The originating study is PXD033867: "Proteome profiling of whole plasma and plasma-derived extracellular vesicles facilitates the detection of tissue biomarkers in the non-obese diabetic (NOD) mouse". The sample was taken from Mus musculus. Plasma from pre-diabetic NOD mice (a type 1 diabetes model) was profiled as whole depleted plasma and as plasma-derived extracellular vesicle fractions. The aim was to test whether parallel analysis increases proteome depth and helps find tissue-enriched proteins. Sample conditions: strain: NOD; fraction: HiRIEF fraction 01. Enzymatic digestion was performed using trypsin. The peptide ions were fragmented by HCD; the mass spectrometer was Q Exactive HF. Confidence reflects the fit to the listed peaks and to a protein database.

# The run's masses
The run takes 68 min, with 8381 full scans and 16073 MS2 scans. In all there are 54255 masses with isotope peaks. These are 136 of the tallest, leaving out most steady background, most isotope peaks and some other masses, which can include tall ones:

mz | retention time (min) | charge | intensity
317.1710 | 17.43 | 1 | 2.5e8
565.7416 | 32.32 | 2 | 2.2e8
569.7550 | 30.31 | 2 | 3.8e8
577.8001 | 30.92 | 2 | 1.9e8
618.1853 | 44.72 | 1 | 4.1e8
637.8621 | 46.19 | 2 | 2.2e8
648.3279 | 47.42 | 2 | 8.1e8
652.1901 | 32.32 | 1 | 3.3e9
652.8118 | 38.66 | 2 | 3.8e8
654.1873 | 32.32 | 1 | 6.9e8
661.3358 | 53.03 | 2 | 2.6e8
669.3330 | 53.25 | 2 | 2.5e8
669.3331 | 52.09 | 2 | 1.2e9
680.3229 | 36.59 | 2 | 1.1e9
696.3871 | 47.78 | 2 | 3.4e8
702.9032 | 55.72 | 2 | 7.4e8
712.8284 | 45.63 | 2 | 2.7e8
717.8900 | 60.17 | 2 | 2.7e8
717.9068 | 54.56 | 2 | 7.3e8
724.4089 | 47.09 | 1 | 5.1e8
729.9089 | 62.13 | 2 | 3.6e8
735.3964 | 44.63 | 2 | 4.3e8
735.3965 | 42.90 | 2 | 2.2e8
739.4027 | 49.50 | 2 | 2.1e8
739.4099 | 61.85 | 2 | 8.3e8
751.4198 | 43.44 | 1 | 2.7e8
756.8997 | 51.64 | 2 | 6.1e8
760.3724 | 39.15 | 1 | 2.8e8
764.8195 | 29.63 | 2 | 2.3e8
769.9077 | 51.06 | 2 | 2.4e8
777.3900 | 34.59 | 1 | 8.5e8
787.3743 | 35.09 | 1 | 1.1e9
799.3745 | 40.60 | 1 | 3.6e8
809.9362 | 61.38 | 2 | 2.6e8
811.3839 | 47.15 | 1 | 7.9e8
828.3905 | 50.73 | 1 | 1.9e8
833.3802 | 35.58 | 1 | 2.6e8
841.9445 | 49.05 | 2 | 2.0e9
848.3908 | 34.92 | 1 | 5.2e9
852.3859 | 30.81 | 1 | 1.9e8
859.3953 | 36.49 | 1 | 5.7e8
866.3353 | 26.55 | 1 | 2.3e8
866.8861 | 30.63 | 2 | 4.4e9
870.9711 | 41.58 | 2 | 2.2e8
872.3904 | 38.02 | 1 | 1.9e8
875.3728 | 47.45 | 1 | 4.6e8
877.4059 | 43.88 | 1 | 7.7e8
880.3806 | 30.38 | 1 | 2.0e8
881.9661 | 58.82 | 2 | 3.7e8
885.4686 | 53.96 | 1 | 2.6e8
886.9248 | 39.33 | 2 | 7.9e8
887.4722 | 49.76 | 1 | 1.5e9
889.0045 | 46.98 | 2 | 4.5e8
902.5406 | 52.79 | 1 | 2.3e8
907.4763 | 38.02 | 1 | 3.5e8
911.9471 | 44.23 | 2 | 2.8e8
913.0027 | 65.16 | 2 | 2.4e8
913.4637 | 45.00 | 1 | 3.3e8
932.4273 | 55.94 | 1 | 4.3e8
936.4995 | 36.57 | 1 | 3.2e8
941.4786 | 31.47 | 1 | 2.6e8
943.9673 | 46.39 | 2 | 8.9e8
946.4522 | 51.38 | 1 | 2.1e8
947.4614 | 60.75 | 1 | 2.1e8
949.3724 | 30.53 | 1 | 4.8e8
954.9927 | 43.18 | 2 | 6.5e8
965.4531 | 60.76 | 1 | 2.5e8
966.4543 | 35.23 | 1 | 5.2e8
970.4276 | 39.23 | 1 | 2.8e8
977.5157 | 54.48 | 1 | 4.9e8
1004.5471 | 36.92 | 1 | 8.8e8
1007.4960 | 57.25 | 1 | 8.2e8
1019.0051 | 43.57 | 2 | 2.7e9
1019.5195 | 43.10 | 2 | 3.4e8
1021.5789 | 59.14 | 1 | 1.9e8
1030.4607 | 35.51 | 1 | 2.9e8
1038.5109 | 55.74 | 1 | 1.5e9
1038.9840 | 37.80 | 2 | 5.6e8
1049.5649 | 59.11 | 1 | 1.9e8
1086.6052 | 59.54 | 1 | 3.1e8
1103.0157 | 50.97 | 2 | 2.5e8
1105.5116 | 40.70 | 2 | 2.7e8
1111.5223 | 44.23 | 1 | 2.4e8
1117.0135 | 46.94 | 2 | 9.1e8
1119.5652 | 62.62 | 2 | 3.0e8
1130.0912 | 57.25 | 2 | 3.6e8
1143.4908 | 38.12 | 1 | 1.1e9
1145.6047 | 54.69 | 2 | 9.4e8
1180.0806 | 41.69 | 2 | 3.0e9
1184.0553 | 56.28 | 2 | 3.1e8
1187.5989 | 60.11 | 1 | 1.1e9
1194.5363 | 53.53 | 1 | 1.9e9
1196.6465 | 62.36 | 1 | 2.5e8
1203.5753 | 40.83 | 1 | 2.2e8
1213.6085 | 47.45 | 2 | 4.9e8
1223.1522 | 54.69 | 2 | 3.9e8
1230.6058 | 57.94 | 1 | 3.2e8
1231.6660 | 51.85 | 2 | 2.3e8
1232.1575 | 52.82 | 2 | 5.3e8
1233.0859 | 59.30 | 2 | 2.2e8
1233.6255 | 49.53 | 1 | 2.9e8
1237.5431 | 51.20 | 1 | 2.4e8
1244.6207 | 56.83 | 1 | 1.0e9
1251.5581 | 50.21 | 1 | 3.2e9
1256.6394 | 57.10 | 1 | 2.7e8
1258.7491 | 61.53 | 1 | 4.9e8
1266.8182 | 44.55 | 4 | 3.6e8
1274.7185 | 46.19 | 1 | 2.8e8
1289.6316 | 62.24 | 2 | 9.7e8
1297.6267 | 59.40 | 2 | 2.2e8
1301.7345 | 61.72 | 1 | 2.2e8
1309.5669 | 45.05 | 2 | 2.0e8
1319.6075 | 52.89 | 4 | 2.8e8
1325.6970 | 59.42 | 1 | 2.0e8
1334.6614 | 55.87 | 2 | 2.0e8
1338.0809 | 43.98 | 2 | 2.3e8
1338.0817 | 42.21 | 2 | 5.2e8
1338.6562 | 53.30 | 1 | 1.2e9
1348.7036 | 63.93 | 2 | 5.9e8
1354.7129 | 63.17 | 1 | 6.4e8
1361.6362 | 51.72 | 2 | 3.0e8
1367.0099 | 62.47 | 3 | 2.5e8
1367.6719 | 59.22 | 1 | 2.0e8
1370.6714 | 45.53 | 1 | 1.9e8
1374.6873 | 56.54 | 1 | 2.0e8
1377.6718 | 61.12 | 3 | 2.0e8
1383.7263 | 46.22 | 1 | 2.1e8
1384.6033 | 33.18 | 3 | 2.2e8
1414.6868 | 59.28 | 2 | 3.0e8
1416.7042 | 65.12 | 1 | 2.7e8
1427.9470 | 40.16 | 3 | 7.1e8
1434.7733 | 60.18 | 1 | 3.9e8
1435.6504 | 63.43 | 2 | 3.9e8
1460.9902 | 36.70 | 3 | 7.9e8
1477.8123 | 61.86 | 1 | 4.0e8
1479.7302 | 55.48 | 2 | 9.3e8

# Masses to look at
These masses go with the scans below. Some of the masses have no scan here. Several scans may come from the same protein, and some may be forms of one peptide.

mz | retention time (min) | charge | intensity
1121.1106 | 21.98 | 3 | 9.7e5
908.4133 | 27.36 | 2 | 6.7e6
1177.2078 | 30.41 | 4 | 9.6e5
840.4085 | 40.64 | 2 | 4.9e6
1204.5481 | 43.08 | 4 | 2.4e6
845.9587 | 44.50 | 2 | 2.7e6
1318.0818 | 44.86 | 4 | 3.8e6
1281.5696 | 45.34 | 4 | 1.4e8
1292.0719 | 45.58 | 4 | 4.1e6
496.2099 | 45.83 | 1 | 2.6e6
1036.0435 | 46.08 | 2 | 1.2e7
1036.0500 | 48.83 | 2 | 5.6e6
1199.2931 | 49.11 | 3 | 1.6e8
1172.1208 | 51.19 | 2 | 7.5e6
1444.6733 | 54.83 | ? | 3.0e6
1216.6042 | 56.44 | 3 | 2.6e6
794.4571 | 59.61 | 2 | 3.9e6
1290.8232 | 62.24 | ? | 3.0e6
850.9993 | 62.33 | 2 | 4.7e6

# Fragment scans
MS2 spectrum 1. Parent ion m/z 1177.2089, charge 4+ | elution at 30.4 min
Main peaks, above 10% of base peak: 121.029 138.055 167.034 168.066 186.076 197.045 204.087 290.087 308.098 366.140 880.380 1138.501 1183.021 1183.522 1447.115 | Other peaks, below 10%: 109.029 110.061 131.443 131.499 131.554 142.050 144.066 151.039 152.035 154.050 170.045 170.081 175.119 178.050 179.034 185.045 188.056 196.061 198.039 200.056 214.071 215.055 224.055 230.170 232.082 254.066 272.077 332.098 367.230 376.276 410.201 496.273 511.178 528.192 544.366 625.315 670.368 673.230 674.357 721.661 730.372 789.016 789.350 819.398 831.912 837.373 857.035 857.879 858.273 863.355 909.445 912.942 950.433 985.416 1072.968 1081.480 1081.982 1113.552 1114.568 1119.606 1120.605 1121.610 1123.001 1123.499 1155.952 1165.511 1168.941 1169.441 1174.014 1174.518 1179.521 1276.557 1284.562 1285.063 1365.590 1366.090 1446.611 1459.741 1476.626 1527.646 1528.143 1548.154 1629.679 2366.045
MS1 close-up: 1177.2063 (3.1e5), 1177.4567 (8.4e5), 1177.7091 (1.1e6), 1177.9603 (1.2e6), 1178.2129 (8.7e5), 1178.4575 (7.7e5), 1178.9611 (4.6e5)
Fragment matches: [(204.087, "HexNAc"), (138.055, "HexNAc fragment"), (290.087, "NeuGc-H2O"), (168.066, "HexNAc-2H2O"), (366.140, "HexHexNAc"), (1183.522, "Y1++ iso1"), (1183.021, "Y1++"), (186.076, "HexNAc-H2O"), (308.098, "NeuGc"), (1447.115, "Y4++ iso1"), (1366.090, "Y3++ iso1"), (1285.063, "Y2++ iso1"), (1081.982, "Y0++ iso1"), (144.066, "HexNAc fragment"), (1446.611, "Y4++"), (1284.562, "Y2++"), (1528.143, "Y5++ iso1"), (1081.480, "Y0++"), (1365.590, "Y3++"), (789.350, "Y1+++ iso1"), (625.315, "b3"), (528.192, "Hex2HexNAc"), (789.016, "Y1+++"), (1527.646, "Y5++"), (496.273, "b2"), (410.201, "b5++"), (175.119, "y1"), (819.398, "b5"), (230.170, "whole tag"), (367.230, "b1"), (950.433, "b6")]
Hits:
#1 [+229.1629]-HEEGHMLN[+2543.8526]C[+57.0215]TC[+57.0215]FGQGR (high)

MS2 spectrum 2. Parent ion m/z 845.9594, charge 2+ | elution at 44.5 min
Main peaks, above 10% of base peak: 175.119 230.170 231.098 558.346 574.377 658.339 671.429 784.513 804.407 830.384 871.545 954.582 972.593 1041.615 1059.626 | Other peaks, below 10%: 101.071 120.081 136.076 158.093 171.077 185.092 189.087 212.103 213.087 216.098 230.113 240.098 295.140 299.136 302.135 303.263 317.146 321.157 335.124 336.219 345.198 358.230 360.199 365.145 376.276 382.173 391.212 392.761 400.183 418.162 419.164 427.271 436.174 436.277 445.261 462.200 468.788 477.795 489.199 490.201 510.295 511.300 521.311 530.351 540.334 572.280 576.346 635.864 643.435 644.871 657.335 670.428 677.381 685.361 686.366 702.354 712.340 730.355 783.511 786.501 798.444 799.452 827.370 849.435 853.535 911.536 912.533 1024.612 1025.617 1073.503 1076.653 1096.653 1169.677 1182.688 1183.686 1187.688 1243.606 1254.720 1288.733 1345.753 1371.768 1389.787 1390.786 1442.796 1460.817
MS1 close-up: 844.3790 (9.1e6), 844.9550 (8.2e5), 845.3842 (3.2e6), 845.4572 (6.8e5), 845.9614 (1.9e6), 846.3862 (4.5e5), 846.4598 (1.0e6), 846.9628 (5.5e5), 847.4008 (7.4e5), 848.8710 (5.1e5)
Fragment matches: [(231.098, "y2"), (671.429, "b4"), (784.513, "b5"), (871.545, "b6"), (558.346, "b3"), (954.582, "b7-H2O"), (1059.626, "b8"), (1041.615, "b8-H2O"), (972.593, "b7"), (230.170, "whole tag"), (853.535, "b6-H2O"), (302.135, "y3"), (1187.688, "b9"), (1371.768, "b11-H2O"), (216.098, "int(SQ)"), (299.136, "int(TSQ-H2O)"), (1442.796, "b12-H2O"), (1169.677, "b9-H2O"), (445.261, "b2"), (1288.733, "b10"), (358.230, "b1"), (1390.786, "b11 iso1"), (189.087, "int(ST)"), (1389.787, "b11"), (101.071, "immonium Q"), (212.103, "int(QT-H2O)"), (171.077, "int(ST-H2O)"), (1460.817, "b12"), (230.113, "int(QT)"), (213.087, "y2-H2O"), (317.146, "int(TSQ)"), (530.351, "a3"), (643.435, "a4"), (540.334, "b3-H2O")]
Hits:
#1 [+229.1629]-QSLILSTSQTTAPD (very high)

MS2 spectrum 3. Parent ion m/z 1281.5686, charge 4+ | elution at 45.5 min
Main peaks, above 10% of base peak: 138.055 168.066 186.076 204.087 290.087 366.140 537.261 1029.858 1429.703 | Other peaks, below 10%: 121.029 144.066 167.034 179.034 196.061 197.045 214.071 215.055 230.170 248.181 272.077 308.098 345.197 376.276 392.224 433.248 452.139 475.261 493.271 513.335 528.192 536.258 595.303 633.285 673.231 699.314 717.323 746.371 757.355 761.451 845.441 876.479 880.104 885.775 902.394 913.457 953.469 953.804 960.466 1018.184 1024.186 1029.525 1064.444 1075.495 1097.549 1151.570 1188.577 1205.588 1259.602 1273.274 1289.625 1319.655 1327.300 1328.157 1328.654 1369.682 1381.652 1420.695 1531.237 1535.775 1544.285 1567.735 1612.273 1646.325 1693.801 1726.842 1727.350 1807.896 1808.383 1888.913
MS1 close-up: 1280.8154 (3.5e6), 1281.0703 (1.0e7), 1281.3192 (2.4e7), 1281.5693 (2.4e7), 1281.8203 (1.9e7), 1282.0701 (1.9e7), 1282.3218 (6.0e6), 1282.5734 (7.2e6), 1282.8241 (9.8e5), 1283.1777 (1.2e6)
Fragment matches: [(138.055, "HexNAc fragment"), (204.087, "HexNAc"), (168.066, "HexNAc-2H2O"), (366.140, "HexHexNAc"), (186.076, "HexNAc-H2O"), (1429.703, "Y1++"), (1075.495, "b7"), (1328.654, "Y0++ iso1"), (960.466, "b6"), (144.066, "HexNAc fragment"), (761.451, "y4"), (376.276, "y1"), (953.804, "Y1+++ iso1"), (513.335, "y2"), (345.197, "b1"), (1328.157, "Y0++"), (746.371, "b4"), (230.170, "whole tag"), (953.469, "Y1+++"), (528.192, "Hex2HexNAc"), (845.441, "b5"), (1188.577, "b8"), (885.775, "Y0+++"), (1289.625, "b9"), (1612.273, "Y3++"), (1531.237, "Y2++"), (633.285, "b3"), (876.479, "y5")]
Hits:
#1 [+229.1629]-DQC[+57.0215]IVDDITYNVNDTFHK[+229.1629] with an N-glycan of about 2467 Da, composition not settled, taking the precursor as the M+1 isotope peak (high)

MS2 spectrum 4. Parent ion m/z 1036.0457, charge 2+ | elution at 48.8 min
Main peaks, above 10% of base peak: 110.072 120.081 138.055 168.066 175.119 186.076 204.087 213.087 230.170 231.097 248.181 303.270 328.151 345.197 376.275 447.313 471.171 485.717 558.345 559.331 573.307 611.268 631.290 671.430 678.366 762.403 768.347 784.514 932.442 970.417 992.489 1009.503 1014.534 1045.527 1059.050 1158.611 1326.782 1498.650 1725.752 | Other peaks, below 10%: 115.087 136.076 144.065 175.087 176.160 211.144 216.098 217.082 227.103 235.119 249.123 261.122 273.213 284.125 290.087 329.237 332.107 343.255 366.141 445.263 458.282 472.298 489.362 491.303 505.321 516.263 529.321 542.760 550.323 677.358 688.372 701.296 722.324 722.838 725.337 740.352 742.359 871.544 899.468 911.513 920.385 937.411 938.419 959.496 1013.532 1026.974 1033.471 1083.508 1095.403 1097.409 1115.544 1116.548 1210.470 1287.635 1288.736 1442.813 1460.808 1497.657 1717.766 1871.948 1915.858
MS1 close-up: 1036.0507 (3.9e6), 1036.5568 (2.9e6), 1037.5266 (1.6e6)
Against scan 2, this peptide measures about 380.17 Da heavier. Shared peaks include scan 2's b2, b3, b4, b5, b6, b10, b12 and y2.
Fragment matches: [(328.151, "y3"), (230.170, "whole tag"), (231.097, "y2"), (671.430, "b4"), (784.514, "b5"), (611.268, "y6"), (558.345, "b3"), (213.087, "y2-H2O"), (871.544, "b6"), (1288.736, "b10"), (1460.808, "b12"), (445.263, "b2"), (1442.813, "b12-H2O")]
Hits:
#1 [+229.1629]-QSLILSTSQTTAPDAPPD (moderate)
#2 [+229.1629]-SQLILSTSQTTAPDAPPD (very low)

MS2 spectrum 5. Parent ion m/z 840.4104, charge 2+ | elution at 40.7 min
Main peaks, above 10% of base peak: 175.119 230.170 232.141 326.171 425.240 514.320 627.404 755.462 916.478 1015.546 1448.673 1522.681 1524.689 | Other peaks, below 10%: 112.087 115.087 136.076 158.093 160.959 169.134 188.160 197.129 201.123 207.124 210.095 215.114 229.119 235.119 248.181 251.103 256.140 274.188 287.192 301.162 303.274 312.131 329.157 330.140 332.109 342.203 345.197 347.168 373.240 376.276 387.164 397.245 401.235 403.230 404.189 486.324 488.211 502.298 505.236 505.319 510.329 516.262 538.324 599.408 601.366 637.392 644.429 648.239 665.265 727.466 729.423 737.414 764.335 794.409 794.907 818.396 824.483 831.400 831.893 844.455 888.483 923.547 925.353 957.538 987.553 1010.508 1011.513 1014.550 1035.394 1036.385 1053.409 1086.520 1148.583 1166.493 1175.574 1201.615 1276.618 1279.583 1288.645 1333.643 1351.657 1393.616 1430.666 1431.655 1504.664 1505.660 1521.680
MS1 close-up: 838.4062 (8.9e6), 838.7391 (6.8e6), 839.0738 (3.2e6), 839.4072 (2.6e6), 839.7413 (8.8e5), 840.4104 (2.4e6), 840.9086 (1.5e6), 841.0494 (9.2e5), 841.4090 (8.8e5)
Fragment matches: [(232.141, "y2"), (1448.673, "b11"), (627.404, "b4"), (514.320, "b3"), (916.478, "b6"), (230.170, "whole tag"), (175.119, "y1"), (1015.546, "b7"), (401.235, "b2"), (831.893, "precursor-NH3++"), (486.324, "a3"), (1166.493, "y10"), (329.157, "y3-H2O"), (1175.574, "b8"), (1053.409, "y9"), (347.168, "y3"), (287.192, "b1"), (158.093, "y1-NH3"), (1431.655, "b11-NH3"), (1036.385, "y9-NH3"), (215.114, "y2-NH3"), (987.553, "a7"), (888.483, "a6"), (665.265, "y6"), (505.236, "y5"), (330.140, "y3-NH3"), (764.335, "y7"), (1279.583, "y11"), (1333.643, "b10"), (387.164, "y4-NH3"), (831.400, "precursor-H2O++"), (599.408, "a4"), (404.189, "y4"), (112.087, "immonium R-NH3"), (373.240, "a2"), (1276.618, "b9"), (1393.616, "y12"), (648.239, "y6-NH3"), (1430.666, "b11-H2O"), (1035.394, "y9-H2O"), (488.211, "y5-NH3")]
Hits:
#1 [+229.1629]-GNLLQ[+0.9840]C[+57.0215]VC[+57.0215]TGN[+0.9840]GR (moderate)

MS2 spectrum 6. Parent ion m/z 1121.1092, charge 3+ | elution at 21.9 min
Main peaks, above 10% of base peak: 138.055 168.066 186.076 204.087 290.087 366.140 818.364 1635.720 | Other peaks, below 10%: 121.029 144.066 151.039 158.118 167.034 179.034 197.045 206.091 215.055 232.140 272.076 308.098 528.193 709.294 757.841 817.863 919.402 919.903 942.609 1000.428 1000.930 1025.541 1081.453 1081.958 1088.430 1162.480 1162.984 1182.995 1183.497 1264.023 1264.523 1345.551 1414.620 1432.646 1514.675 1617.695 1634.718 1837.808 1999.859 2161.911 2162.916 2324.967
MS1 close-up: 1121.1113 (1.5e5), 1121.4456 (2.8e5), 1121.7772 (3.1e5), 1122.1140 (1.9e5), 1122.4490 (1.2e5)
Fragment matches: [(138.055, "HexNAc fragment"), (204.087, "HexNAc"), (168.066, "HexNAc-2H2O"), (366.140, "HexHexNAc"), (186.076, "HexNAc-H2O"), (290.087, "NeuGc-H2O"), (1635.720, "Y1 iso1"), (818.364, "Y1++ iso1"), (1634.718, "Y1"), (817.863, "Y1++"), (919.903, "Y2++ iso1"), (1000.930, "Y3++ iso1"), (144.066, "HexNAc fragment"), (709.294, "y6"), (919.402, "Y2++"), (2162.916, "Y4 iso1"), (1162.984, "Y5++ iso1"), (308.098, "NeuGc"), (1081.453, "Y4++"), (1000.428, "Y3++"), (2161.911, "Y4"), (1183.497, "b8-NH3"), (1999.859, "Y3"), (1837.808, "Y2"), (1162.480, "Y5++"), (1088.430, "y9"), (232.140, "y2"), (528.193, "Hex2HexNAc")]
Hits:
#1 [+229.1629]-N[+1929.6719]YTDC[+57.0215]TSEGR (high)

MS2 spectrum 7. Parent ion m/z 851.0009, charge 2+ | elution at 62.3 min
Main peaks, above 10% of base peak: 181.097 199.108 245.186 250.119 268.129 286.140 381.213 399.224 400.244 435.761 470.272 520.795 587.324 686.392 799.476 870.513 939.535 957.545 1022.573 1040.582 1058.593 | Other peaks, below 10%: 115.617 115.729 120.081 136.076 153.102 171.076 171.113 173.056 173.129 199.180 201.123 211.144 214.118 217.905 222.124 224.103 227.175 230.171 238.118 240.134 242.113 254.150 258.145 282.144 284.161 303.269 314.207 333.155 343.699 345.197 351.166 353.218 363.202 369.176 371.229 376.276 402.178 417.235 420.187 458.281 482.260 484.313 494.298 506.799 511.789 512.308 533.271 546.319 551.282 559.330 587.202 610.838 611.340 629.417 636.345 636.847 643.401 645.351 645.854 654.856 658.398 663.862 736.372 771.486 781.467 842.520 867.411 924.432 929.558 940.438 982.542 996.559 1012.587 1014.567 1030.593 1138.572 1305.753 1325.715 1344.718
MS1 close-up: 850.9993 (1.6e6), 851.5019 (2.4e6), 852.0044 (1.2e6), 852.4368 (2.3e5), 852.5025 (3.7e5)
Fragment matches: [(686.392, "b4"), (1040.582, "b8-H2O"), (870.513, "b6"), (799.476, "b5"), (268.129, "int(STP-H2O)"), (939.535, "b7-H2O"), (1058.593, "b8"), (587.324, "b3"), (957.545, "b7"), (199.108, "int(TP)"), (399.224, "int(PTSL)"), (286.140, "int(STP)"), (181.097, "int(TP-H2O)"), (245.186, "y2"), (171.113, "int(TP-CO)"), (458.281, "b2"), (658.398, "a4"), (371.229, "int(VIAS)"), (345.197, "b1"), (512.308, "int(PTSLL)"), (1325.715, "b11-H2O"), (201.123, "int(SL)"), (1030.593, "a8"), (643.401, "y6"), (230.171, "whole tag"), (771.486, "a5"), (227.175, "y2-H2O"), (173.129, "int(SL-CO)"), (314.207, "int(SLL)"), (781.467, "b5-H2O"), (559.330, "a3"), (842.520, "a6")]
Hits:
#1 [+229.1629]-DLEVIASTPTSLLI (very high)

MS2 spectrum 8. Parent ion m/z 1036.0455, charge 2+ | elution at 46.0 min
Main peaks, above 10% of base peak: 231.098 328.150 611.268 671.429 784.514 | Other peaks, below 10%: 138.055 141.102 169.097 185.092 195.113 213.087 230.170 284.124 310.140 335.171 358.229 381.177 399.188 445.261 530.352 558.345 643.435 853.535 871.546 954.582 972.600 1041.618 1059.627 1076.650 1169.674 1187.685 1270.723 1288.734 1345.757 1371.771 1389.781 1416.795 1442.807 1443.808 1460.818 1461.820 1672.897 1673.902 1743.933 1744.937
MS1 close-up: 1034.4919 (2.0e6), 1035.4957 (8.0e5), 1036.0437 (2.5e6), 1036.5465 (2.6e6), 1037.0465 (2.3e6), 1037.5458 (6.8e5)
Compared with scan 2, this peptide measures about 380.17 Da heavier. Recurring here: scan 2's b6, b7, b8, b9, b10, b11, b12 and y2.
Fragment matches: [(328.150, "y3"), (231.098, "y2"), (671.429, "b4"), (784.514, "b5"), (611.268, "y6"), (558.345, "b3"), (871.546, "b6"), (1443.808, "b12-H2O iso1"), (1442.807, "b12-H2O"), (284.124, "int(APD)"), (1461.820, "b12 iso1"), (399.188, "y4"), (954.582, "b7-H2O"), (1460.818, "b12"), (1389.781, "b11"), (213.087, "y2-H2O"), (1371.771, "b11-H2O"), (1288.734, "b10"), (1187.685, "b9"), (1673.902, "b14 iso1"), (972.600, "b7"), (381.177, "y4-H2O"), (1059.627, "b8"), (445.261, "b2"), (1169.674, "b9-H2O"), (358.229, "b1"), (1041.618, "b8-H2O"), (169.097, "int(AP)"), (230.170, "whole tag"), (1672.897, "b14"), (1744.937, "b15 iso1"), (195.113, "int(PP)"), (853.535, "b6-H2O"), (141.102, "int(AP-CO)"), (530.352, "a3"), (1743.933, "b15"), (643.435, "a4"), (1270.723, "b10-H2O"), (310.140, "y3-H2O")]
Hits:
#1 [+229.1629]-QSLILSTSQTTAPDAPPD (very high)

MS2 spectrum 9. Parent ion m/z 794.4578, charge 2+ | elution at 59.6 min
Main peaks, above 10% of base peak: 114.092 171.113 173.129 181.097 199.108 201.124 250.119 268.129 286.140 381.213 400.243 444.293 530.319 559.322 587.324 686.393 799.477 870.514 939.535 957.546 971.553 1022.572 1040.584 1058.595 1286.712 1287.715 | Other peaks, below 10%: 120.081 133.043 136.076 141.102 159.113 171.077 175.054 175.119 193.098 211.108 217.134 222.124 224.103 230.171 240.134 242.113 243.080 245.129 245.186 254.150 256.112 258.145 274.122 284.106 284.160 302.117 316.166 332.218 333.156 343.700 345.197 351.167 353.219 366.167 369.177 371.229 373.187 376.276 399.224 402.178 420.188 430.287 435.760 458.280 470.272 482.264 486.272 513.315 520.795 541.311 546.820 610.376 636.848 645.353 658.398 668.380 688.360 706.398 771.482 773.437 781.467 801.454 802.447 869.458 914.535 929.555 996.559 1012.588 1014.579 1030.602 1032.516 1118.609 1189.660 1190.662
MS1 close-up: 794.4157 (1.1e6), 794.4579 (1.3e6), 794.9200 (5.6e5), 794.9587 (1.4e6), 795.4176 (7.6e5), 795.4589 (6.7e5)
Against scan 7, this peptide measures about 113.09 Da lighter. The peaks in common include scan 7's b2, b3, b4, b5, b6, b7, b8 and y2. Moved by the same mass: scan 7's y6 to 530.319 (y5 here).
Fragment matches: [(686.393, "b4"), (799.477, "b5"), (870.514, "b6"), (1040.584, "b8-H2O"), (587.324, "b3"), (268.129, "int(STP-H2O)"), (939.535, "b7-H2O"), (957.546, "b7"), (530.319, "y5"), (199.108, "int(TP)"), (114.092, "y1-H2O"), (171.113, "int(TP-CO)"), (1058.595, "b8"), (181.097, "int(TP-H2O)"), (173.129, "int(SL-CO)"), (201.124, "int(SL)"), (286.140, "int(STP)"), (458.280, "b2"), (399.224, "int(PTSL)"), (345.197, "b1"), (658.398, "a4"), (371.229, "int(VIAS)"), (245.186, "y2"), (771.482, "a5"), (1030.602, "a8"), (230.171, "whole tag"), (929.555, "a7"), (781.467, "b5-H2O"), (430.287, "a2"), (332.218, "y3"), (668.380, "b4-H2O")]
Hits:
#1 [+229.1629]-DLEVIASTPTSLL (very high)

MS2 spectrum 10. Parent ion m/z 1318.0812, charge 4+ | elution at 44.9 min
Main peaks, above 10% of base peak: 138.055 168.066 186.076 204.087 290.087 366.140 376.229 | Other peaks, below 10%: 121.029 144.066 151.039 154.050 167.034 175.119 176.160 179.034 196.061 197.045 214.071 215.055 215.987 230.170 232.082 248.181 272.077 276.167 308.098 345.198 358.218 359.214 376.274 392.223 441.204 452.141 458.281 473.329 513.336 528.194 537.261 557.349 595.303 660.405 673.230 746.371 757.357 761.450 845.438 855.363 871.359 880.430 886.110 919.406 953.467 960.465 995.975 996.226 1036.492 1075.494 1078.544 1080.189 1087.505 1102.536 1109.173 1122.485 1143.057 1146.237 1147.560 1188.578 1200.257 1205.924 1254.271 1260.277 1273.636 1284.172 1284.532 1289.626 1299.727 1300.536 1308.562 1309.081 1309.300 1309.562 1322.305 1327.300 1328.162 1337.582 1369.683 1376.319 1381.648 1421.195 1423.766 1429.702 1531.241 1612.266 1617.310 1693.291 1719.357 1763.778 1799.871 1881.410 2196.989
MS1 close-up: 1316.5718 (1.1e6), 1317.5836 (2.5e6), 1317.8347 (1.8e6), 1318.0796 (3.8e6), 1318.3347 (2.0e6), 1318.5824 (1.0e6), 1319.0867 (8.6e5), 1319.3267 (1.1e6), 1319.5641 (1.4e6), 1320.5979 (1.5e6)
Fragment matches: [(138.055, "HexNAc fragment"), (204.087, "HexNAc"), (168.066, "HexNAc-2H2O"), (366.140, "HexHexNAc"), (186.076, "HexNAc-H2O"), (1429.702, "Y1++"), (144.066, "HexNAc fragment"), (376.274, "y1"), (230.170, "whole tag"), (1075.494, "b7"), (960.465, "b6"), (761.450, "y4"), (1328.162, "Y0++"), (345.198, "b1"), (953.467, "Y1+++"), (513.336, "y2"), (528.194, "Hex2HexNAc"), (1693.291, "Y4++"), (1531.241, "Y2++"), (1612.266, "Y3++"), (1147.560, "y17-NH3++"), (746.371, "b4"), (1289.626, "b9"), (660.405, "y3"), (1188.578, "b8"), (845.438, "b5")]
Hits:
#1 [+229.1629]-DQC[+57.0215]IVDDITYNVNDTFHK[+229.1629] with an N-glycan of about 2612 Da, composition not settled, taking the precursor as the M+2 isotope peak (high)

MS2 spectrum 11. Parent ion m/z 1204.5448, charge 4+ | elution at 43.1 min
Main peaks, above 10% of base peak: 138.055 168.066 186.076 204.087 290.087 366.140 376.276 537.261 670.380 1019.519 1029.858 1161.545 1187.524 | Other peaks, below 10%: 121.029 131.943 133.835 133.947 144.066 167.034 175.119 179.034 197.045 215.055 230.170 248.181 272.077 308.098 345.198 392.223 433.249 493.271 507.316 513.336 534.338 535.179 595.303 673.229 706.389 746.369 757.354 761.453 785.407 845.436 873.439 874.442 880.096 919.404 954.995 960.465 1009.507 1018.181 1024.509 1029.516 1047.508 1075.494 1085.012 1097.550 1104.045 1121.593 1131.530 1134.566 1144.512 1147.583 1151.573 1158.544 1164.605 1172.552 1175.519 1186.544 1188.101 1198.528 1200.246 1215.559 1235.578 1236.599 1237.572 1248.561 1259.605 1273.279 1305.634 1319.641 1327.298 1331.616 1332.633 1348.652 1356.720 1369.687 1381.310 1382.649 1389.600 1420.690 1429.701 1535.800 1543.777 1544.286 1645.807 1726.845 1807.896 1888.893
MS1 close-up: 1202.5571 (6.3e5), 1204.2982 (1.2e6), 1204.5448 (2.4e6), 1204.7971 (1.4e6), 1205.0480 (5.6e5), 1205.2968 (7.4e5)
Fragment matches: -
Hits: none found

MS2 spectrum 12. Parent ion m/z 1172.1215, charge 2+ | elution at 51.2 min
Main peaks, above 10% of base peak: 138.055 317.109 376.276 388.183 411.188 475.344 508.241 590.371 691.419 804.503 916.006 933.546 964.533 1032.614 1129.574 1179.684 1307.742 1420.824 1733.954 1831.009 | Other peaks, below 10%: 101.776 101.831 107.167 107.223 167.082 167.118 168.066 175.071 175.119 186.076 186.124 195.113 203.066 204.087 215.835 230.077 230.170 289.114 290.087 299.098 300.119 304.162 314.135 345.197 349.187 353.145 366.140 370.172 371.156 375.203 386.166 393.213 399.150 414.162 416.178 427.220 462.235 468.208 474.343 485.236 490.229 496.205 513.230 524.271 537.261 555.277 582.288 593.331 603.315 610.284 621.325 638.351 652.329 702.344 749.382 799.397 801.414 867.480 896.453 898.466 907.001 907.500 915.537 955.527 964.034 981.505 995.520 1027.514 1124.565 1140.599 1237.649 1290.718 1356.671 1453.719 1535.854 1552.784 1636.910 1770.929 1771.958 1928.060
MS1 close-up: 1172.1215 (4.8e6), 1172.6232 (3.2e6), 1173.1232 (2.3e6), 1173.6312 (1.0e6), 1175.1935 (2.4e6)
Fragment matches: [(964.533, "y15++"), (916.006, "y14++"), (475.344, "y2"), (317.109, "b3"), (933.546, "y6"), (376.276, "y1"), (1179.684, "y8"), (508.241, "int(PPPTD)"), (1032.614, "y7"), (804.503, "y5"), (691.419, "y4"), (1420.824, "y10"), (1733.954, "y13"), (411.188, "int(PPTD)"), (1307.742, "y9"), (1831.009, "y14"), (388.183, "a4"), (590.371, "y3"), (1928.060, "y15"), (230.170, "whole tag"), (203.066, "b2"), (485.236, "a5"), (416.178, "b4"), (867.480, "y13++"), (513.230, "b5"), (195.113, "int(PP)"), (1535.854, "y11"), (955.527, "y15-H2O++"), (652.329, "int(PPTDLQ)"), (621.325, "int(PPPTDL)"), (314.135, "int(PTD)"), (524.271, "int(PPTDL)"), (393.213, "int(PPPT)"), (1290.718, "y9-NH3"), (907.500, "y14-NH3++"), (289.114, "a3"), (915.537, "y6-H2O"), (907.001, "y14-H2O++"), (555.277, "int(PTDLQ)"), (167.118, "int(PP-CO)"), (299.098, "b3-H2O"), (582.288, "a6"), (427.220, "int(PTDL)"), (230.077, "int(DN)"), (702.344, "int(PTDLQF)"), (496.205, "b5-NH3"), (375.203, "int(QFV)"), (399.150, "b4-NH3"), (1636.910, "y12"), (175.071, "a2"), (610.284, "b6")]
Hits:
#1 SDNVPPPTDLQFVELTDVK[+229.1629] (very high)

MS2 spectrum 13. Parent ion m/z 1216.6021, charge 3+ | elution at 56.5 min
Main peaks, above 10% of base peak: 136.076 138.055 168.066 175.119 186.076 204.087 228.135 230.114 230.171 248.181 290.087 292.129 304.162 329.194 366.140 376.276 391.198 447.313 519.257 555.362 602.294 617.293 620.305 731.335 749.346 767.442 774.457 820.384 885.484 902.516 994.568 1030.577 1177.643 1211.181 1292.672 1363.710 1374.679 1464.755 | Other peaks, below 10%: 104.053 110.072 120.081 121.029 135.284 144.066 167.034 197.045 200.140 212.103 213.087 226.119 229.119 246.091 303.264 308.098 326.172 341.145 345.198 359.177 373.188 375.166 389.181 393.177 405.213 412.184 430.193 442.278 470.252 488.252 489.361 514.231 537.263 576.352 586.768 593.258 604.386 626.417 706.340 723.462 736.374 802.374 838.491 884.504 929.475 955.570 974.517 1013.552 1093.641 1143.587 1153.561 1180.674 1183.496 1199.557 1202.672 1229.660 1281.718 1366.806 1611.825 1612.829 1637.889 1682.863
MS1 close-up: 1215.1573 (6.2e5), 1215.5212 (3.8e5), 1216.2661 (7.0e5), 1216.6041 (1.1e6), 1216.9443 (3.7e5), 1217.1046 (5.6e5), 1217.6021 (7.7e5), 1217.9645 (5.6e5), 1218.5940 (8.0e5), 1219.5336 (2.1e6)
Fragment matches: [(767.442, "y7"), (230.171, "whole tag"), (329.194, "y3"), (136.076, "immonium Y"), (175.119, "y1"), (555.362, "y5"), (994.568, "y9"), (1281.718, "y12"), (1637.889, "y16"), (1180.674, "y11"), (442.278, "y4"), (1093.641, "y10")]
Hits:
#1 [+229.1629]-YELSEEGDEPQYLDLPSTATSVNIPDLLPGR (high)

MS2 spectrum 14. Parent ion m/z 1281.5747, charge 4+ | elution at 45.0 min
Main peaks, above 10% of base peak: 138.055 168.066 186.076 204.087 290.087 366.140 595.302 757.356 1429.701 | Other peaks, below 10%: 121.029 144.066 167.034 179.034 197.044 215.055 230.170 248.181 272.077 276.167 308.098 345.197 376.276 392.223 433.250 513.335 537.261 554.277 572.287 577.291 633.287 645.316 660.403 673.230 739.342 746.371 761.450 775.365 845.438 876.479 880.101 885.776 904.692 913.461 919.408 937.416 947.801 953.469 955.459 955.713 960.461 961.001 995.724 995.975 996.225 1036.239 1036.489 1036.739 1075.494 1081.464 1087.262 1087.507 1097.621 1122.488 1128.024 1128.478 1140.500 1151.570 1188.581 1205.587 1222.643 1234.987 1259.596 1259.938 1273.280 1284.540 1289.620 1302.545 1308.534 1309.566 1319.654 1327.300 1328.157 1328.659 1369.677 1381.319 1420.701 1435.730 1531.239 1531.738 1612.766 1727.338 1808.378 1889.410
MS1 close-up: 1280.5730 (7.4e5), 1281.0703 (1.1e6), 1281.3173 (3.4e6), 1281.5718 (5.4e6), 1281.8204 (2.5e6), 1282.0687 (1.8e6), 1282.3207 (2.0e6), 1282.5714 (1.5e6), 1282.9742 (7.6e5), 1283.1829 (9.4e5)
Fragment matches: [(138.055, "HexNAc fragment"), (204.087, "HexNAc"), (168.066, "HexNAc-2H2O"), (366.140, "HexHexNAc"), (186.076, "HexNAc-H2O"), (1429.701, "Y1++"), (1328.659, "Y0++ iso1"), (1075.494, "b7"), (376.276, "y1"), (960.461, "b6"), (953.469, "Y1+++"), (513.335, "y2"), (761.450, "y4"), (1328.157, "Y0++"), (144.066, "HexNAc fragment"), (230.170, "whole tag"), (885.776, "Y0+++"), (746.371, "b4"), (1531.738, "Y2++ iso1"), (845.438, "b5"), (1188.581, "b8"), (660.403, "y3"), (345.197, "b1"), (1289.620, "b9"), (876.479, "y5"), (633.287, "b3"), (1531.239, "Y2++")]
Hits:
#1 [+229.1629]-DQC[+57.0215]IVDDITYNVNDTFHK[+229.1629] with an N-glycan of about 2467 Da, composition not settled, taking the precursor as the M+1 isotope peak (high)

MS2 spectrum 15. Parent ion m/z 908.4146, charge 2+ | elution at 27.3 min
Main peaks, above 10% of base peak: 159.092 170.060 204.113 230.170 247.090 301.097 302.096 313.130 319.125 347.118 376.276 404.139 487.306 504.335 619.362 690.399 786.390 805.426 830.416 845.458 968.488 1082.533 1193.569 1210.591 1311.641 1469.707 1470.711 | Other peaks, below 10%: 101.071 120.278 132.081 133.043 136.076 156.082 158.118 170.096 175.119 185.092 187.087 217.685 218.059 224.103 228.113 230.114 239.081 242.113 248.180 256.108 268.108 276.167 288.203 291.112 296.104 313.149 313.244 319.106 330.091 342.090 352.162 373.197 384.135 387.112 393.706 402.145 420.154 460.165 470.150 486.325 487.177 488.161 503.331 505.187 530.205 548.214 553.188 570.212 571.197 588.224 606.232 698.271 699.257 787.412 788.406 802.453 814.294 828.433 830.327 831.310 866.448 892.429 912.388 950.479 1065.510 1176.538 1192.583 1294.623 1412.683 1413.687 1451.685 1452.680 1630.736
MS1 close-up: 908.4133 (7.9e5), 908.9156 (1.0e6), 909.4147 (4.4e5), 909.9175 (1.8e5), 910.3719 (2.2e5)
Fragment matches: [(504.335, "y2"), (805.426, "y5"), (690.399, "y4"), (1082.533, "y7"), (968.488, "y6"), (159.092, "immonium W"), (376.276, "y1"), (619.362, "y3"), (347.118, "b2"), (230.170, "whole tag"), (1311.641, "y9"), (1470.711, "y11 iso1"), (1469.707, "y11"), (1193.569, "y8-NH3"), (319.125, "a2"), (1210.591, "y8"), (487.306, "y2-NH3"), (302.096, "int(DAD)"), (301.097, "int(C[+57.0215]GT-H2O)"), (404.139, "b3"), (1065.510, "y7-NH3"), (319.106, "int(C[+57.0215]GT)"), (230.114, "int(TQ)"), (1192.583, "y8-H2O"), (218.059, "int(C[+57.0215]G)"), (1413.687, "y10 iso1"), (487.177, "b4-H2O"), (1452.680, "y11-NH3"), (1412.683, "y10"), (505.187, "b4"), (133.043, "immonium C(cam)"), (788.406, "y5-NH3"), (588.224, "b5-H2O"), (486.325, "y2-H2O"), (101.071, "immonium Q"), (831.310, "b7-NH3"), (1294.623, "y9-NH3"), (787.412, "y5-H2O"), (1451.685, "y11-H2O"), (950.479, "y6-H2O"), (136.076, "immonium Y"), (606.232, "b5"), (420.154, "int(C[+57.0215]GTT)"), (830.327, "b7-H2O")]
Hits:
#1 WC[+57.0215]GTTQNYDADQK[+229.1629] (very high)

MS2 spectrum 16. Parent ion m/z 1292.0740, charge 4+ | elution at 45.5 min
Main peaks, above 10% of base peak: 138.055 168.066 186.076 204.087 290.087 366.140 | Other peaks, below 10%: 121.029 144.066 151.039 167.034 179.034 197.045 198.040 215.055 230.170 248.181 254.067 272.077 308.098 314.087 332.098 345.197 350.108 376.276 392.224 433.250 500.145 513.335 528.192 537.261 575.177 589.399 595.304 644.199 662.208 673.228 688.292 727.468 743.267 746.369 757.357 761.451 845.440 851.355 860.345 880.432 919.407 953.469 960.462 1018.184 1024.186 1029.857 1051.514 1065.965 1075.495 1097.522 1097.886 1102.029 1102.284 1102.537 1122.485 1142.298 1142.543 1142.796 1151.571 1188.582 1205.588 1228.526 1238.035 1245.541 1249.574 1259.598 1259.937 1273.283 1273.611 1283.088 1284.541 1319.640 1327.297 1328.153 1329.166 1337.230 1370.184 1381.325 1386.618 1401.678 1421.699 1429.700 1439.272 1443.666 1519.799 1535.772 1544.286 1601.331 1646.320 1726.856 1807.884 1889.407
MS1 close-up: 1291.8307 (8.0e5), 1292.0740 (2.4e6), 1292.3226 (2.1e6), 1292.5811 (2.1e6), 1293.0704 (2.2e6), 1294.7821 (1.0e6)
Fragment matches: [(138.055, "HexNAc fragment"), (204.087, "HexNAc"), (168.066, "HexNAc-2H2O"), (366.140, "HexHexNAc"), (186.076, "HexNAc-H2O"), (376.276, "y1"), (144.066, "HexNAc fragment"), (1075.495, "b7"), (960.462, "b6"), (761.451, "y4"), (1429.700, "Y1++"), (230.170, "whole tag"), (513.335, "y2"), (345.197, "b1"), (528.192, "Hex2HexNAc"), (845.440, "b5"), (1188.582, "b8"), (1328.153, "Y0++"), (746.369, "b4"), (953.469, "Y1+++")]
Hits:
#1 [+229.1629]-DQC[+57.0215]IVDDITYNVNDTFHK[+229.1629] with an N-glycan of about 2508 Da, composition not settled, taking the precursor as the M+2 isotope peak (high)

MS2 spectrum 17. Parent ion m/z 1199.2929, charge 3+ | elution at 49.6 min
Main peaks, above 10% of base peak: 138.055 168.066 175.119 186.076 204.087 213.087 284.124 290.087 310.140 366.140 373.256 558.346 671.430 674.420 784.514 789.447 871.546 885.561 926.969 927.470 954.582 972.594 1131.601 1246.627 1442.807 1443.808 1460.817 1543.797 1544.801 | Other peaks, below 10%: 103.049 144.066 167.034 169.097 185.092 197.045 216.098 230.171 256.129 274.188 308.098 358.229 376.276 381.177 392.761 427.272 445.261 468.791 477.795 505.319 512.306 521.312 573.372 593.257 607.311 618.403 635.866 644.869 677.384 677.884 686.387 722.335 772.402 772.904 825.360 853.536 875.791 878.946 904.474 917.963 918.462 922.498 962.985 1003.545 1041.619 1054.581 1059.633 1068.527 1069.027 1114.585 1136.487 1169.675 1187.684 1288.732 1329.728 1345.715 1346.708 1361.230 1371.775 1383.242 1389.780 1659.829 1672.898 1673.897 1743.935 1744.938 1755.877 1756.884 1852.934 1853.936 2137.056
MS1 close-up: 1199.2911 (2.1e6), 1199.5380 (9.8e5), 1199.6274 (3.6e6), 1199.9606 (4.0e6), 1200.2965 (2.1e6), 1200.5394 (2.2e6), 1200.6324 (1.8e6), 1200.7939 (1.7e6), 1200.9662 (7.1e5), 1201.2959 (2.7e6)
Against scan 8, this peptide measures about 1524.78 Da heavier. The peaks in common include that scan's b7, b8, b9, b10, b11, b12, b14 and b15. Shifted by that mass: scan 8's y2 to 1755.877 (y16 here), y3 to 1852.934 (y17 here).
Fragment matches: [(927.470, "y17++ iso1"), (926.969, "y17++"), (784.514, "b5"), (671.430, "b4"), (1544.801, "y14 iso1"), (1543.797, "y14"), (310.140, "int(PPD)"), (871.546, "b6"), (558.346, "b3"), (674.420, "y6"), (284.124, "int(APD)"), (213.087, "int(PD)"), (373.256, "y3"), (1246.627, "y11"), (1460.817, "b12"), (789.447, "y7"), (175.119, "y1"), (1131.601, "y10"), (1443.808, "b12-H2O iso1"), (954.582, "b7-H2O"), (972.594, "b7"), (1442.807, "b12-H2O"), (1853.936, "y17 iso1"), (904.474, "y8"), (1059.633, "b8"), (593.257, "int(PDAPPD)"), (1187.684, "b9"), (1852.934, "y17"), (1389.780, "b11"), (1288.732, "b10"), (185.092, "int(PD-CO)"), (274.188, "y2"), (1371.775, "b11-H2O"), (1756.884, "y16 iso1"), (1744.938, "b15 iso1"), (1041.619, "b8-H2O"), (1003.545, "y9"), (1069.027, "y20++ iso1"), (1169.675, "b9-H2O"), (772.904, "y14++ iso1"), (381.177, "int(PDAP)"), (853.536, "b6-H2O"), (573.372, "y5"), (230.171, "whole tag"), (1743.935, "b15"), (918.462, "y17-NH3++"), (445.261, "b2"), (1673.897, "b14 iso1"), (1755.877, "y16"), (358.229, "b1"), (607.311, "int(PPDPTV)"), (1672.898, "b14"), (1068.527, "y20++"), (216.098, "int(SQ)"), (772.402, "y14++"), (169.097, "int(AP)"), (1114.585, "y10-NH3"), (917.963, "y17-H2O++")]
Hits:
#1 [+229.1629]-QSLILSTSQTTAPDAPPDPTVDQVDDTSIVVR (very high)

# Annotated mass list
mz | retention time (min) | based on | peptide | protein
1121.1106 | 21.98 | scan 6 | [+229.1629]-N[+1929.6719]YTDC[+57.0215]TSEGR | Fn1
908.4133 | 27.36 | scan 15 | WC[+57.0215]GTTQNYDADQK[+229.1629] | Fn1
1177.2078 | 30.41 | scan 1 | [+229.1629]-HEEGHMLN[+2543.8526]C[+57.0215]TC[+57.0215]FGQGR | Fn1
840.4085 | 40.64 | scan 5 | [+229.1629]-GNLLQ[+0.9840]C[+57.0215]VC[+57.0215]TGN[+0.9840]GR (uncertain) | Fn1, if the peptide is right
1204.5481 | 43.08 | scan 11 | unknown | -
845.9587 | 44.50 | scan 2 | [+229.1629]-QSLILSTSQTTAPD | Fn1
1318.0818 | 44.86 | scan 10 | [+229.1629]-DQC[+57.0215]IVDDITYNVNDTFHK[+229.1629] with an N-glycan of about 2612 Da, composition not settled, taking the precursor as the M+2 isotope peak | Fn1
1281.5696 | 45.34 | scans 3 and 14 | [+229.1629]-DQC[+57.0215]IVDDITYNVNDTFHK[+229.1629] plus an N-glycan near 2467 Da; its composition is open, taking the precursor as the M+1 isotope peak | Fn1
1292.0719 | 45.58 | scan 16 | [+229.1629]-DQC[+57.0215]IVDDITYNVNDTFHK[+229.1629], glycosylated (about 2508 Da of glycan, composition uncertain), taking the precursor as the M+2 isotope peak | Fn1
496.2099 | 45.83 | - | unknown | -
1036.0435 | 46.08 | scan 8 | [+229.1629]-QSLILSTSQTTAPDAPPD | Fn1
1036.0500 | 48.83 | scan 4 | [+229.1629]-QSLILSTSQTTAPDAPPD (uncertain) | Fn1, if the peptide is right
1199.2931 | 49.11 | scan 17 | [+229.1629]-QSLILSTSQTTAPDAPPDPTVDQVDDTSIVVR | Fn1
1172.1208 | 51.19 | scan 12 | SDNVPPPTDLQFVELTDVK[+229.1629] | Fn1
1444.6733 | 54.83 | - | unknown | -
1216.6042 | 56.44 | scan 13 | [+229.1629]-YELSEEGDEPQYLDLPSTATSVNIPDLLPGR | Fn1
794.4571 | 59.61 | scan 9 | [+229.1629]-DLEVIASTPTSLL | Fn1
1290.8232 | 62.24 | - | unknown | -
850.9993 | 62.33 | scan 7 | [+229.1629]-DLEVIASTPTSLLI | Fn1

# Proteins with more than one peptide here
- Scans 1, 2, 3, 6, 7, 8, 9, 10, 12, 13, 14, 15, 16 and 17: 11 peptides of Fibronectin (Fn1, P11276). These scans cover residues 430-439, 445-457, 516-533, 535-550, 753-783, 798-829, 903-921 and 1543-1556 of its 2477 residues. Scans 4 and 5 may belong here too.